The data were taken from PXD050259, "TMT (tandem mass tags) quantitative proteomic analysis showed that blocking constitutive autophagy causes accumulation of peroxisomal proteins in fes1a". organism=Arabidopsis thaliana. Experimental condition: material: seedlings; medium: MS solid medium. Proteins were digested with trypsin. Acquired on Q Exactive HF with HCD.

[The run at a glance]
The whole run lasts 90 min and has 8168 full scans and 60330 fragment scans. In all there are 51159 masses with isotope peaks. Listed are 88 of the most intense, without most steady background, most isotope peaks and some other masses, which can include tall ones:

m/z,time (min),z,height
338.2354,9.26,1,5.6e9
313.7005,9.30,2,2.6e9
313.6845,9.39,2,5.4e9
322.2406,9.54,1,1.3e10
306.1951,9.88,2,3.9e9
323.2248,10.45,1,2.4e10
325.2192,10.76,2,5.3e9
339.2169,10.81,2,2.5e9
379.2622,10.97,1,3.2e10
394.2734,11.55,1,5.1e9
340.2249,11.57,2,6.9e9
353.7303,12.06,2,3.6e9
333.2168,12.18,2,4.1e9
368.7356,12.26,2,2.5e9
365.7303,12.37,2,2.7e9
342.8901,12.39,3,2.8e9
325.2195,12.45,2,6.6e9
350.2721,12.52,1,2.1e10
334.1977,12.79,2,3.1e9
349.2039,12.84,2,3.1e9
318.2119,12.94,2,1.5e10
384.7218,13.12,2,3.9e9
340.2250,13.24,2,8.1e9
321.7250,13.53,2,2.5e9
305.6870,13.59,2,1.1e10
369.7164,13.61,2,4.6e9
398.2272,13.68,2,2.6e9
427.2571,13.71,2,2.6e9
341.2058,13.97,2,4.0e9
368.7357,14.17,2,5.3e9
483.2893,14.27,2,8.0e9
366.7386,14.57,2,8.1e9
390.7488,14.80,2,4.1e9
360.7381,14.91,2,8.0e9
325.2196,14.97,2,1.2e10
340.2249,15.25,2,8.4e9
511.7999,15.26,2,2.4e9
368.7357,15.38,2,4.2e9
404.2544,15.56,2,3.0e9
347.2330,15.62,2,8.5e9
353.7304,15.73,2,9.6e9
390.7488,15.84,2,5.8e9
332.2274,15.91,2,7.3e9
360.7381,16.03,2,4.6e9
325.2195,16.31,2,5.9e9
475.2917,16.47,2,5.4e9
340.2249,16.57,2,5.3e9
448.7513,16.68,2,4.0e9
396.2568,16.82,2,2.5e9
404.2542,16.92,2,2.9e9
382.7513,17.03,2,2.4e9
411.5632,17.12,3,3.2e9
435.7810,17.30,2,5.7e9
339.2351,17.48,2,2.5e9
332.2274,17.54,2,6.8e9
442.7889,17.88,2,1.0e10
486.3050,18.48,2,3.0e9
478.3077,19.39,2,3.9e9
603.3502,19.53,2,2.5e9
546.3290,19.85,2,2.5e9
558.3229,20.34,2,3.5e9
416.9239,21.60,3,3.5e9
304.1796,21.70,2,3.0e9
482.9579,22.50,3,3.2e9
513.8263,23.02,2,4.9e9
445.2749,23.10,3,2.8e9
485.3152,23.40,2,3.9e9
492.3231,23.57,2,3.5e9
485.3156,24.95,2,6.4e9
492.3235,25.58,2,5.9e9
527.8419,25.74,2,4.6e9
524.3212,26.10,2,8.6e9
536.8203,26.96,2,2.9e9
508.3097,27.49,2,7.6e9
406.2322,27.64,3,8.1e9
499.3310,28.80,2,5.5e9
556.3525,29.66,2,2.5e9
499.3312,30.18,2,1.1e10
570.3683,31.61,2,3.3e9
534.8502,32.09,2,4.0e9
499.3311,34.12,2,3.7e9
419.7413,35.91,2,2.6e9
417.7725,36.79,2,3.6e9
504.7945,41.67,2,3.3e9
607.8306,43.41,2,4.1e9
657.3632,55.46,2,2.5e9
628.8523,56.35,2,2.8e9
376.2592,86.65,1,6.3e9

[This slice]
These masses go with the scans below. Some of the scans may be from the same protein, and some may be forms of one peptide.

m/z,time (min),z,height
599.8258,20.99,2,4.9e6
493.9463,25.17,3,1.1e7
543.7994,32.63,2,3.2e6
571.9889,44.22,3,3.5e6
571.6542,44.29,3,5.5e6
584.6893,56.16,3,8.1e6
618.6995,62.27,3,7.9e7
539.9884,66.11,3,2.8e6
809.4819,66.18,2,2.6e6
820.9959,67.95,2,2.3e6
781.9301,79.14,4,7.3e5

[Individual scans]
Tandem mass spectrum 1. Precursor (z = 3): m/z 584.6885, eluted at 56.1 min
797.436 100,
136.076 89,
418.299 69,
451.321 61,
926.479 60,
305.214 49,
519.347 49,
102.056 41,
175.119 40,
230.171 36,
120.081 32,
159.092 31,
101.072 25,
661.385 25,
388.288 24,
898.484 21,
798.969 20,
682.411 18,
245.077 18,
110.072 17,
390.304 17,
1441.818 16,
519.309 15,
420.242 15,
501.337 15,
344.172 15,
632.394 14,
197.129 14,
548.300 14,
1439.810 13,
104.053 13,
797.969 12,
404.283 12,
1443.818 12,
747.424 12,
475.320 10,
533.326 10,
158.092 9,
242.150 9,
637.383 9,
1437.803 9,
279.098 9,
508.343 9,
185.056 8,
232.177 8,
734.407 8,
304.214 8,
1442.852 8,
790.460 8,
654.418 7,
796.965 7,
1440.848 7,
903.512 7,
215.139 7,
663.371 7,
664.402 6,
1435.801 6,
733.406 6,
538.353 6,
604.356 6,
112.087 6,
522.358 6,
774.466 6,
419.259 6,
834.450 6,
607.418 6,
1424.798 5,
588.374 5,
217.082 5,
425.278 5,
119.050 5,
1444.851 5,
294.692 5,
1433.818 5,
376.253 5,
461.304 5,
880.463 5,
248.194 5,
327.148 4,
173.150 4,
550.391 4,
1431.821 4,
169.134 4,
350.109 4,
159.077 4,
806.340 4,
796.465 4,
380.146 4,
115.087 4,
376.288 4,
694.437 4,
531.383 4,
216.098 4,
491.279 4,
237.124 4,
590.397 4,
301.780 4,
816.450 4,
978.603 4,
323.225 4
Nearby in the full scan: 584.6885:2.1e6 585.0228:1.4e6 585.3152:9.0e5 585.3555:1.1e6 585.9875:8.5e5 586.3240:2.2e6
Assignment: [+304.2071]-NELIELEK[+304.2071]R 90%
From: AT3G11560 protein (At3g11560, Q8H0W4)
Peak labels: 102.056 = immonium E, 112.087 = immonium R-NH3, 158.092 = y1-NH3, 175.119 = y1, 304.214 = y2(2+), 305.214 = whole tag, 419.259 = b1, 425.278 = y4(2+), 548.300 = b2, 590.397 = y2-NH3, 607.418 = y2, 661.385 = b3, 774.466 = b4, 903.512 = b5

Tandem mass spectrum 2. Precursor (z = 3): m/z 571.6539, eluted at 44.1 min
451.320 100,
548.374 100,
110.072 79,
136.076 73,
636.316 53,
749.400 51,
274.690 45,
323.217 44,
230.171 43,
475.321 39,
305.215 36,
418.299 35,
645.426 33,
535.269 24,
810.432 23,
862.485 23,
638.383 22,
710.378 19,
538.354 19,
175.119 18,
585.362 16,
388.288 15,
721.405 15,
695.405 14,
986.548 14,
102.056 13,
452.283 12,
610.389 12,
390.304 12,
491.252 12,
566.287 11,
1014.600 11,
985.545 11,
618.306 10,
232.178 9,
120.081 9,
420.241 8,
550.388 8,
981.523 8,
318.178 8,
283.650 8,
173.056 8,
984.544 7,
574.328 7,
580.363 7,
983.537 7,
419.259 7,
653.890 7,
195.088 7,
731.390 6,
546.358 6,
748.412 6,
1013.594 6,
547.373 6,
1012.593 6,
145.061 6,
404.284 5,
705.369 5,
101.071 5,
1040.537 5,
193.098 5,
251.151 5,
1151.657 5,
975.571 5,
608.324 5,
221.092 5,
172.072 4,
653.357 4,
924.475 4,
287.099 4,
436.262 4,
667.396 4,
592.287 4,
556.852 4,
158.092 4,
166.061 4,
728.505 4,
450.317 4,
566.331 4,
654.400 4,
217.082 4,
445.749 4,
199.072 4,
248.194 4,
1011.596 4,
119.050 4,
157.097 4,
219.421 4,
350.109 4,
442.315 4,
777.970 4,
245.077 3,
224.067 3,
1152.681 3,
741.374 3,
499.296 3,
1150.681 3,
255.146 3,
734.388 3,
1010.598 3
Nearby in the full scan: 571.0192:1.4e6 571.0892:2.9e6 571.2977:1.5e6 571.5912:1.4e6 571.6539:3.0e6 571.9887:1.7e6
Assignment: [+304.2071]-LGYGDNGSPPK[+304.2071] 99%
From: Peptidyl-prolyl cis-trans isomerase FKBP15-1 (FKBP15-1, Q38935)
Peak labels: 136.076 = immonium Y, 274.690 = y2(2+), 287.099 = GDN internal, 305.215 = whole tag, 323.217 = y3(2+), 390.304 = a1, 418.299 = b1, 451.320 = y1, 475.321 = b2, 548.374 = y2, 610.389 = a3, 638.383 = b3, 645.426 = y3, 695.405 = b4, 810.432 = b5, 924.475 = b6

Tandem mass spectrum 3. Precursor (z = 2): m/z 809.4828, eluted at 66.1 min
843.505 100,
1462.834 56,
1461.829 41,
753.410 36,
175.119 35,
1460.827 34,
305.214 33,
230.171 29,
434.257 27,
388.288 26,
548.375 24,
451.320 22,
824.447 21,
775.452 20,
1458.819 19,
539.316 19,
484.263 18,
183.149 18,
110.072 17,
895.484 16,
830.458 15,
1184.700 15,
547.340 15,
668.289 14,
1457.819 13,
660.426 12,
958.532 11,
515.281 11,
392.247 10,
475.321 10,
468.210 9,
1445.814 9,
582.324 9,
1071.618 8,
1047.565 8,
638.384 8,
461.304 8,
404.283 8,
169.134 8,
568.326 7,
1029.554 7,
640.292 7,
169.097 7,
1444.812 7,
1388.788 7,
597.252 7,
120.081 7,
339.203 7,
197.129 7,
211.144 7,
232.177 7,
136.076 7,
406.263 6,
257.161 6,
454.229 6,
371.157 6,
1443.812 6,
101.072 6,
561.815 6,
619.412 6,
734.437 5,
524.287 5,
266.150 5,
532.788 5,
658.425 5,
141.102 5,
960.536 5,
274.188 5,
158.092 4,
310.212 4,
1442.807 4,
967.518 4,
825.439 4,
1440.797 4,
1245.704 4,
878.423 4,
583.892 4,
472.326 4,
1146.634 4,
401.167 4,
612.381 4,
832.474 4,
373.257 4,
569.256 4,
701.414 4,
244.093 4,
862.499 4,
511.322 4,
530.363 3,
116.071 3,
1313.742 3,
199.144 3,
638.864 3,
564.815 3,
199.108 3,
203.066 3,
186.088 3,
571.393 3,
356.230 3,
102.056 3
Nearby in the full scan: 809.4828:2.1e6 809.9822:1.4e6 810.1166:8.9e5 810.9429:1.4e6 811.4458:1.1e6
Assignment: [+304.2071]-ELLN[+0.9840]GQSVVVVR 99%
From: Large ribosomal subunit protein uL13y (RPL13AB, Q9LRX8)
Peak labels: 101.072 = immonium Q, 102.056 = immonium E, 158.092 = y1-NH3, 175.119 = y1, 257.161 = y2-NH3, 274.188 = y2, 305.214 = whole tag, 356.230 = y3-NH3, 373.257 = y3, 406.263 = a1, 434.257 = b1, 472.326 = y4, 547.340 = b2, 571.393 = y5, 658.425 = y6, 660.426 = b3, 775.452 = b4, 832.474 = b5, 843.505 = y8, 958.532 = y9, 960.536 = b6, 1029.554 = b7-H2O, 1047.565 = b7, 1071.618 = y10, 1146.634 = b8, 1184.700 = y11, 1245.704 = b9

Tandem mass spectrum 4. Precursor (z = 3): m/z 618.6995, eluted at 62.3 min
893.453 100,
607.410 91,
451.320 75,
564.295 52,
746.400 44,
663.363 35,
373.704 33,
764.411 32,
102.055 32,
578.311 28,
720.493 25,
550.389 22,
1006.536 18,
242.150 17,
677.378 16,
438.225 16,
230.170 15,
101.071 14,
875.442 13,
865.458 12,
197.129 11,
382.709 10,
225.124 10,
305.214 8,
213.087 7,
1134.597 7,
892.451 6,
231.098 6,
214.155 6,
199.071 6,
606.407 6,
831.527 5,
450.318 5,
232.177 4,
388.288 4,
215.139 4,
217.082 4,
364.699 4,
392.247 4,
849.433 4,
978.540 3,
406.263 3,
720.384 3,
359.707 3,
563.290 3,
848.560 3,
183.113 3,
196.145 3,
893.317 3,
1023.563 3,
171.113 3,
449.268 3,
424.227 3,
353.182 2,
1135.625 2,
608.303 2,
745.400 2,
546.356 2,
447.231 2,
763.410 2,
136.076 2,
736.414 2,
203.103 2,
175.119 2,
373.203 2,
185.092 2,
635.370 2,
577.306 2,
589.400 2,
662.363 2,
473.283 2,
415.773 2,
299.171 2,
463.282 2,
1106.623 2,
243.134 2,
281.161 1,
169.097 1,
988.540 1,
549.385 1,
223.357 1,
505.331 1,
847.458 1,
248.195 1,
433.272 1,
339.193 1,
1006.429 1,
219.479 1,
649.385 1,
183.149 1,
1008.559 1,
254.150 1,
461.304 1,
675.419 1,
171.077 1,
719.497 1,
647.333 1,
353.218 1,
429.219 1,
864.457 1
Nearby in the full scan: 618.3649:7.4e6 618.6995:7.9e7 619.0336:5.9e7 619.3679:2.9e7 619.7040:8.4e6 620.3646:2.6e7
Assignment: [+304.2071]-TGDVSELQIGVK[+304.2071] 50% / [+304.2071]-SGDVTELQIGVK[+304.2071] 40%
More than one sequence is compatible with the scan.
From: peptidylprolyl isomerase (AT9943_LOCUS21644, A0A7G2FII8), if the peptide is right
Peak labels, assuming the first: 101.071 = immonium Q, 102.055 = immonium E, 171.113 = IG internal, 199.071 = SE-H2O internal, 214.155 = LQ-CO internal, 215.139 = EL-CO internal, 217.082 = SE internal, 225.124 = EL-H2O internal, 242.150 = LQ internal, 243.134 = EL internal, 299.171 = QIG internal, 305.214 = whole tag, 406.263 = b1, 451.320 = y1, 463.282 = b2, 550.389 = y2, 578.311 = b3, 589.400 = y3-H2O, 607.410 = y3, 649.385 = a4, 677.378 = b4, 720.493 = y4, 736.414 = a5, 746.400 = b5-H2O, 764.411 = b5, 831.527 = y5-NH3, 848.560 = y5, 865.458 = a6, 875.442 = b6-H2O, 893.453 = b6, 978.540 = a7, 1006.536 = b7, 1134.597 = b8

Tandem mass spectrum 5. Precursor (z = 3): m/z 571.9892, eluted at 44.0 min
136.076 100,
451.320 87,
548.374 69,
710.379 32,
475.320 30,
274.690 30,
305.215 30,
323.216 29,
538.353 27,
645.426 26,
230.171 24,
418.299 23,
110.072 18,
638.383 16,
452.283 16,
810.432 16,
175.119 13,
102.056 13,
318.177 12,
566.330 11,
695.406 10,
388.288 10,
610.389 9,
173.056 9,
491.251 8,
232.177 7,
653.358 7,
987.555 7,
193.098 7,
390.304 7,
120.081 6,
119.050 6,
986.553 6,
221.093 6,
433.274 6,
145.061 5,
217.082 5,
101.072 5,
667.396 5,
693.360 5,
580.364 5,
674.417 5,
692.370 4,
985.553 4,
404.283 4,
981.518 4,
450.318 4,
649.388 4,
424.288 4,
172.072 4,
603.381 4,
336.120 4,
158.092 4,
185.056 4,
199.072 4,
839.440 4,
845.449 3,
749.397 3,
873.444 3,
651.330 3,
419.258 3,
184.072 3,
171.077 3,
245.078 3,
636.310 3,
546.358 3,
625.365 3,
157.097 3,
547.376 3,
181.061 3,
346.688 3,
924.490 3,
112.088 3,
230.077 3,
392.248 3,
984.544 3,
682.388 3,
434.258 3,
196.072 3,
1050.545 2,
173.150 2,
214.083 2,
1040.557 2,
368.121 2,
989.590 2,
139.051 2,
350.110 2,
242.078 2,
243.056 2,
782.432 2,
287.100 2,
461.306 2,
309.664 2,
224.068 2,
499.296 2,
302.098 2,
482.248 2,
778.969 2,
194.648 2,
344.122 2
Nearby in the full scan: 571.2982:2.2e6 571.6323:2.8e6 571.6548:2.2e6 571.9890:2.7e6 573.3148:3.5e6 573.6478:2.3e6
Assignment: [+304.2071]-LGYGDNGSPPK[+304.2071] as its M+1 isotope 99%
From: Peptidyl-prolyl cis-trans isomerase FKBP15-1 (FKBP15-1, Q38935)
Peak labels: 136.076 = immonium Y, 145.061 = GS internal, 172.072 = NG internal, 173.056 = GD internal, 193.098 = GY-CO internal, 221.093 = GY internal, 230.077 = DN internal, 274.690 = y2(2+), 287.100 = GDN internal, 305.215 = whole tag, 323.216 = y3(2+), 336.120 = YGD internal, 344.122 = GDNG internal, 390.304 = a1, 418.299 = b1, 451.320 = y1, 475.320 = b2, 548.374 = y2, 610.389 = a3, 638.383 = b3, 645.426 = y3, 695.406 = b4, 782.432 = a5, 810.432 = b5

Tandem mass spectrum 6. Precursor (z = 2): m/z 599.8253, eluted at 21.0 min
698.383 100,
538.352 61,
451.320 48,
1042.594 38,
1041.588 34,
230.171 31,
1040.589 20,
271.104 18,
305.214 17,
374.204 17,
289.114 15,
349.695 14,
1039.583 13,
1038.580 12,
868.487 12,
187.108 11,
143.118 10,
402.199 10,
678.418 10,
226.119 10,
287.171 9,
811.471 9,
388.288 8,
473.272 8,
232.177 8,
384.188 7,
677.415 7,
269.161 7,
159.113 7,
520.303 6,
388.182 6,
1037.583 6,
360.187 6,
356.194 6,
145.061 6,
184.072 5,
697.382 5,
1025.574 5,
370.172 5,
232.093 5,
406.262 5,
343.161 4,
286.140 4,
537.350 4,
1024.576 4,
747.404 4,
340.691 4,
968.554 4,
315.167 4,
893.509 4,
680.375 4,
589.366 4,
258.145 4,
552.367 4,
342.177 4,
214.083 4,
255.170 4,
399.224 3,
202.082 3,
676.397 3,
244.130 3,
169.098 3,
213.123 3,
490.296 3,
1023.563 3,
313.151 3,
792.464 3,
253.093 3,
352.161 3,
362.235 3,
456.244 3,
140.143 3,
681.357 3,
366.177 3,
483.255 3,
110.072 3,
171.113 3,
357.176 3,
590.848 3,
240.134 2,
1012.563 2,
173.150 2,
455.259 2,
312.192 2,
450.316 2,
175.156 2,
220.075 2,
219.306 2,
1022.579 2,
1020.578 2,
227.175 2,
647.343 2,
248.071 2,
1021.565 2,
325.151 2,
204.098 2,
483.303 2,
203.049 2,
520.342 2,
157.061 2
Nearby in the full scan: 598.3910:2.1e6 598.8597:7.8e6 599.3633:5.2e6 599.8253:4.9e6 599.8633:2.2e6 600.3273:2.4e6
Assignment: VSGSGIC[+57.0215]SK[+304.2071] 99%
From: Large ribosomal subunit protein uL13y (RPL13AB, Q9LRX8) (or a close relative)
Peak labels: 159.113 = a2, 169.098 = b2-H2O, 184.072 = GSG-H2O internal, 187.108 = b2, 202.082 = GSG internal, 214.083 = SGS-H2O internal, 226.119 = b3-H2O, 232.093 = SGS internal, 240.134 = SGI-H2O internal, 244.130 = b3, 258.145 = SGI internal, 289.114 = SGSG internal, 305.214 = whole tag, 313.151 = b4-H2O, 315.167 = GSGI internal, 360.187 = a5, 370.172 = b5-H2O, 388.182 = b5, 451.320 = y1, 483.255 = b6-H2O, 520.342 = y2-H2O, 538.352 = y2, 680.375 = y3-H2O, 681.357 = y3-NH3, 698.383 = y3, 811.471 = y4, 868.487 = y5

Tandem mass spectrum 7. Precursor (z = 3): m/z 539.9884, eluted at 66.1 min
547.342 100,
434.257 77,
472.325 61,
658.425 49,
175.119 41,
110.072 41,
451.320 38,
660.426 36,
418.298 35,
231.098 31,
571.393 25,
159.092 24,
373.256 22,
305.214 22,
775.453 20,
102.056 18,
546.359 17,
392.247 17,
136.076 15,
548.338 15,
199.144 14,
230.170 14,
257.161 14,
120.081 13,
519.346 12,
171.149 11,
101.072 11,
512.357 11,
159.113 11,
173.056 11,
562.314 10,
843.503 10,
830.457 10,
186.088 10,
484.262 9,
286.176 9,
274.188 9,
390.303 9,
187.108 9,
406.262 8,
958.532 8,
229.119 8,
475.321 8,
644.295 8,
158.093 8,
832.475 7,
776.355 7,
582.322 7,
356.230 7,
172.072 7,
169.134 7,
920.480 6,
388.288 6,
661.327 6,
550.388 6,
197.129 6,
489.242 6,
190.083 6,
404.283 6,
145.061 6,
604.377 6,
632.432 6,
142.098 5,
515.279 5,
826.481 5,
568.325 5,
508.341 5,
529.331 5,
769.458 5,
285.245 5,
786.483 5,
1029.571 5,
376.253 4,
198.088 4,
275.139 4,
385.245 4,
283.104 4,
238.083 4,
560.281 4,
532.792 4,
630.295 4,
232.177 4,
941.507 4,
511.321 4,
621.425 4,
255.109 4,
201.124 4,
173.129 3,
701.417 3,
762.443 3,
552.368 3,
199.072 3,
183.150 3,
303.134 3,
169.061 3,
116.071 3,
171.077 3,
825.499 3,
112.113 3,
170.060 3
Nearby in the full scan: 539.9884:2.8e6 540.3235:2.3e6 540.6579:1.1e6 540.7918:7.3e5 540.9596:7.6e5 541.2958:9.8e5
The same neutral mass as scan 3, in a different charge state and at about the same time. Recurring here: scan 3's y1, y2, y3, y4, y5, y6, y8 and y9.
Assignment: [+304.2071]-ELLN[+0.9840]GQSVVVVR 99%
From: Large ribosomal subunit protein uL13y (RPL13AB, Q9LRX8)
Peak labels: 101.072 = immonium Q, 102.056 = immonium E, 145.061 = N[+0.9840]G-CO internal, 158.093 = y1-NH3, 159.113 = SV-CO internal, 171.149 = VV-CO internal, 173.056 = N[+0.9840]G internal, 175.119 = y1, 186.088 = GQ internal, 187.108 = SV internal, 199.144 = VV internal, 201.124 = LN[+0.9840]-CO internal, 229.119 = LN[+0.9840] internal, 257.161 = y2-NH3, 274.188 = y2, 286.176 = SVV internal, 305.214 = whole tag, 356.230 = y3-NH3, 373.256 = y3, 385.245 = SVVV internal, 406.262 = a1, 434.257 = b1, 472.325 = y4, 519.346 = a2, 529.331 = b2-H2O, 547.342 = b2, 571.393 = y5, 632.432 = a3, 658.425 = y6, 660.426 = b3, 769.458 = y7-NH3, 775.453 = b4, 786.483 = y7, 825.499 = y8-H2O, 826.481 = y8-NH3, 832.475 = b5, 843.503 = y8, 941.507 = y9-NH3, 958.532 = y9

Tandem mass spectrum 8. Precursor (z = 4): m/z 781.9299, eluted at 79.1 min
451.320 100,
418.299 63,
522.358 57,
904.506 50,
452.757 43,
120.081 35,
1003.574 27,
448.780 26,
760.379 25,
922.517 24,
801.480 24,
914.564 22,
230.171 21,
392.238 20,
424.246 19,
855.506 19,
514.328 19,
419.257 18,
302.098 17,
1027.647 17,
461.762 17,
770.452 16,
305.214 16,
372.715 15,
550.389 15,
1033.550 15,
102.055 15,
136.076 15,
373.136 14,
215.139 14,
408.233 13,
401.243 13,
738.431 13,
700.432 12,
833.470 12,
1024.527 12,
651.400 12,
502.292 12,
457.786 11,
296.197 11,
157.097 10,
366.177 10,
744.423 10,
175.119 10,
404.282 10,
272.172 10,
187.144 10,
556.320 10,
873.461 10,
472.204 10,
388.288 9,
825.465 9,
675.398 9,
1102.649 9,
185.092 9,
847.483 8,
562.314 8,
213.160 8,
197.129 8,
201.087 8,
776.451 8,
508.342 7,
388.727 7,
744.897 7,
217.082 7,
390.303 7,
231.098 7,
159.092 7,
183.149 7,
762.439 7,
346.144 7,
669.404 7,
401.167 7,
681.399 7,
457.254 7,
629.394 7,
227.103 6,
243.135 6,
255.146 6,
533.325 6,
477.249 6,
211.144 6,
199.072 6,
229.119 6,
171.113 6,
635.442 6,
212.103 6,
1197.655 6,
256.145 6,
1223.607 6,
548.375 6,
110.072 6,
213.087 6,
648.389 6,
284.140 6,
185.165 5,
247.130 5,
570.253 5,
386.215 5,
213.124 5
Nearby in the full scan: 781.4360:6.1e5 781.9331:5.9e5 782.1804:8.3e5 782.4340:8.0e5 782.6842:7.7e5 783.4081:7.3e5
Assignment: [+304.2071]-IPGGATLIFDTELVAVN[+0.9840]GEPSSEAK[+304.2071] 90%
From: Peptidyl-prolyl cis-trans isomerase FKBP15-1 (FKBP15-1, Q38935)
Peak labels: 102.055 = immonium E, 120.081 = immonium F, 212.103 = PGG internal, 302.098 = N[+0.9840]GE internal, 305.214 = whole tag, 390.303 = a1, 401.167 = VN[+0.9840]GE internal, 418.299 = b1, 451.320 = y1, 452.757 = y6-H2O(2+), 461.762 = y6(2+), 472.204 = PSSEA internal, 522.358 = y2, 629.394 = b4, 651.400 = y3, 700.432 = b5, 738.431 = y4, 801.480 = b6, 825.465 = y5, 904.506 = y6-H2O, 914.564 = b7, 922.517 = y6, 1027.647 = b8, 1033.550 = y7-H2O, 1223.607 = y9

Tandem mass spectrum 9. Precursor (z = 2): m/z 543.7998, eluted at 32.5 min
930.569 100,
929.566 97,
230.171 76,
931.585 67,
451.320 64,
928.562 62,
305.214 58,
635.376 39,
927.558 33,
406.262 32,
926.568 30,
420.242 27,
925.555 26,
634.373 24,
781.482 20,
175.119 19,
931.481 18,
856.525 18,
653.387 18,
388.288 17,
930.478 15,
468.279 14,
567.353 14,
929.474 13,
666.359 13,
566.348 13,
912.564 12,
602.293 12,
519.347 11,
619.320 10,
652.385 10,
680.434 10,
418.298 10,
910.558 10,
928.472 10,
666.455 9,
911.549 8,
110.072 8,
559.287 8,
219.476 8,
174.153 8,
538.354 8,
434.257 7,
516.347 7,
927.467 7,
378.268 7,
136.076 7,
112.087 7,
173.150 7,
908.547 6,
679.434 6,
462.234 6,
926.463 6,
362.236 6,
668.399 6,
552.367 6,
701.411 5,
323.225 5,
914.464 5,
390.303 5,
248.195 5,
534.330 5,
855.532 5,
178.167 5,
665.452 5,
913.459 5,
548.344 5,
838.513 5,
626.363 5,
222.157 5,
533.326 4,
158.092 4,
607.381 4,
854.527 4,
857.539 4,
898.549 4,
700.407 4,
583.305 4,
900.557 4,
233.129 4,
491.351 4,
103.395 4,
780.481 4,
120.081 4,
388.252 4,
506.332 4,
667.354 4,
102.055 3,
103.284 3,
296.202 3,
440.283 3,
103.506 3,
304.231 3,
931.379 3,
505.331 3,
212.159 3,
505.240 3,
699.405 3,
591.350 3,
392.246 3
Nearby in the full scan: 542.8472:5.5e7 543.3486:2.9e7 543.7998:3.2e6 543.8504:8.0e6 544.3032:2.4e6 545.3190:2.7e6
Assignment: unidentified

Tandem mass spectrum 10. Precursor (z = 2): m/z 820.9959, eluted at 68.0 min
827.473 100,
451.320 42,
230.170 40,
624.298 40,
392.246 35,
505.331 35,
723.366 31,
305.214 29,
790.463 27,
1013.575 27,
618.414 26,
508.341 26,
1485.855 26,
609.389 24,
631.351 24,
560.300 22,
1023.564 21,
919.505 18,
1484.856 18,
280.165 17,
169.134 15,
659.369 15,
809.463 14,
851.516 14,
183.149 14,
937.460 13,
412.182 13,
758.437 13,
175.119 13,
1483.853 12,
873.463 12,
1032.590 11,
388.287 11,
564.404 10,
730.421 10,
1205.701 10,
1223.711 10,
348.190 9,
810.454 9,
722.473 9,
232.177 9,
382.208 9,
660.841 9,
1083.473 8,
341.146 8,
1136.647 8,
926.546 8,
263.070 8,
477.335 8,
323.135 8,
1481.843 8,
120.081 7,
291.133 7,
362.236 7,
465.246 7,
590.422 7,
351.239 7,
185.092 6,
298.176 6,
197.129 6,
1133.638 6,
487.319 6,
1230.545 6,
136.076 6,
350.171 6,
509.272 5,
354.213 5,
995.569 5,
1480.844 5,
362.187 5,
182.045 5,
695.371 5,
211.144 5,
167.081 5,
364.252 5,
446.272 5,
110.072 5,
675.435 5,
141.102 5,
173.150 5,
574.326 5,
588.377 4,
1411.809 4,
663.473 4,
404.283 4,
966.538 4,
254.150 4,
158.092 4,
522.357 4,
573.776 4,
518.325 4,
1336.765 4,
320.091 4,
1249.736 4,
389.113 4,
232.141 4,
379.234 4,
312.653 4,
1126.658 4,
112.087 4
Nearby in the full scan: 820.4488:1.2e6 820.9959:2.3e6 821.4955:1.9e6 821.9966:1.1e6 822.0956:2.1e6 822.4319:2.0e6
Assignment: [+304.2071]-SLIGDELTGK[+304.2071] 90%
From: AT3G11560 protein (At3g11560, Q8H0W4)
Peak labels: 305.214 = whole tag, 364.252 = a1, 392.246 = b1, 451.320 = y1, 477.335 = a2, 487.319 = b2-H2O, 505.331 = b2, 508.341 = y2, 590.422 = a3, 609.389 = y3, 618.414 = b3, 675.435 = b4, 722.473 = y4, 790.463 = b5, 851.516 = y5, 919.505 = b6, 966.538 = y6, 1023.564 = y7, 1032.590 = b7, 1133.638 = b8, 1136.647 = y8, 1249.736 = y9

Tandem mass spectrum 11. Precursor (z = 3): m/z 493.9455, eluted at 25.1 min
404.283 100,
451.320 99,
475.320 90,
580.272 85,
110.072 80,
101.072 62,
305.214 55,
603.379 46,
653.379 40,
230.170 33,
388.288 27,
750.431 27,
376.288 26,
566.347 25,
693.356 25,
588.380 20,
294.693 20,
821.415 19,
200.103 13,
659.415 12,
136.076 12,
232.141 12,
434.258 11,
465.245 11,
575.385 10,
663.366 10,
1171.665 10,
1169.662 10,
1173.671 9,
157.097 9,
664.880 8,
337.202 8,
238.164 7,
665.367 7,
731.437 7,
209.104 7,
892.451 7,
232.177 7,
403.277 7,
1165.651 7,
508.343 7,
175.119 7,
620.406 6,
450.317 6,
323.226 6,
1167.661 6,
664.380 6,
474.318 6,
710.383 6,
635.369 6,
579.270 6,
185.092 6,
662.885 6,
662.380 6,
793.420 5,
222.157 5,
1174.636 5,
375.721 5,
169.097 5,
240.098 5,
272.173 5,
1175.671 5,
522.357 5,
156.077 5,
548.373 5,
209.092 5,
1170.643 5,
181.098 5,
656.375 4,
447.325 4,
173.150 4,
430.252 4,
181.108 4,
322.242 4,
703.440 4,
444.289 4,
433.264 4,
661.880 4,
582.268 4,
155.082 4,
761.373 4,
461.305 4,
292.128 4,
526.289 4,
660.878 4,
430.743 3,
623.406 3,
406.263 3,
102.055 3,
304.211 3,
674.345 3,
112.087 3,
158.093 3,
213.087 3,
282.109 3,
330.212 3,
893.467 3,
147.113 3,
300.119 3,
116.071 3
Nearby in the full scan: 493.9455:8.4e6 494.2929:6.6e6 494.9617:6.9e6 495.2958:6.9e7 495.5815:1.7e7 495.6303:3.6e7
Assignment: [+304.2071]-C[+57.0215]DLQAHK[+304.2071] 99%
From: Peptidyl-prolyl cis-trans isomerase FKBP15-1 (FKBP15-1, Q38935)
Peak labels: 101.072 = immonium Q, 110.072 = immonium H, 294.693 = y2(2+), 305.214 = whole tag, 330.212 = y3(2+), 451.320 = y1, 465.245 = b1, 580.272 = b2, 588.380 = y2, 659.415 = y3, 665.367 = a3, 693.356 = b3, 793.420 = a4, 821.415 = b4, 892.451 = b5

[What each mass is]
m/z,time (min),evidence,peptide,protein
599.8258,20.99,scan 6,VSGSGIC[+57.0215]SK[+304.2071],RPL13AB (or a close relative)
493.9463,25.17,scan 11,[+304.2071]-C[+57.0215]DLQAHK[+304.2071],FKBP15-1
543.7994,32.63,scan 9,not assigned,-
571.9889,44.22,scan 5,[+304.2071]-LGYGDNGSPPK[+304.2071] as its M+1 isotope,FKBP15-1
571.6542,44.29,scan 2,[+304.2071]-LGYGDNGSPPK[+304.2071],FKBP15-1
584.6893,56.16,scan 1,[+304.2071]-NELIELEK[+304.2071]R,AT3G11560 protein (Q8H0W4)
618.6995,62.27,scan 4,[+304.2071]-TGDVSELQIGVK[+304.2071] (uncertain),"peptidylprolyl isomerase (A0A7G2FII8), if the peptide is right"
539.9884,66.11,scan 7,[+304.2071]-ELLN[+0.9840]GQSVVVVR,RPL13AB
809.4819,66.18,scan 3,[+304.2071]-ELLN[+0.9840]GQSVVVVR,RPL13AB
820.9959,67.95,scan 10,[+304.2071]-SLIGDELTGK[+304.2071],AT3G11560 protein (Q8H0W4)
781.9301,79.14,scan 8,[+304.2071]-IPGGATLIFDTELVAVN[+0.9840]GEPSSEAK[+304.2071],FKBP15-1

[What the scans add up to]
- Scans 1 and 10: 2 peptides of AT3G11560 protein (At3g11560, Q8H0W4). These scans cover residues 696-704 and 780-789 of its 872 residues.
- Scans 2, 5, 8 and 11: 3 peptides of Peptidyl-prolyl cis-trans isomerase FKBP15-1 (FKBP15-1, Q38935). These scans cover residues 45-51 and 113-148 of its 153 residues.
- Scans 3, 6 and 7: 2 peptides of Large ribosomal subunit protein uL13y (RPL13AB, Q9LRX8). These scans cover residues 2-10 and 31-42 of its 206 residues. 1 of the peptides could also come from a close relative.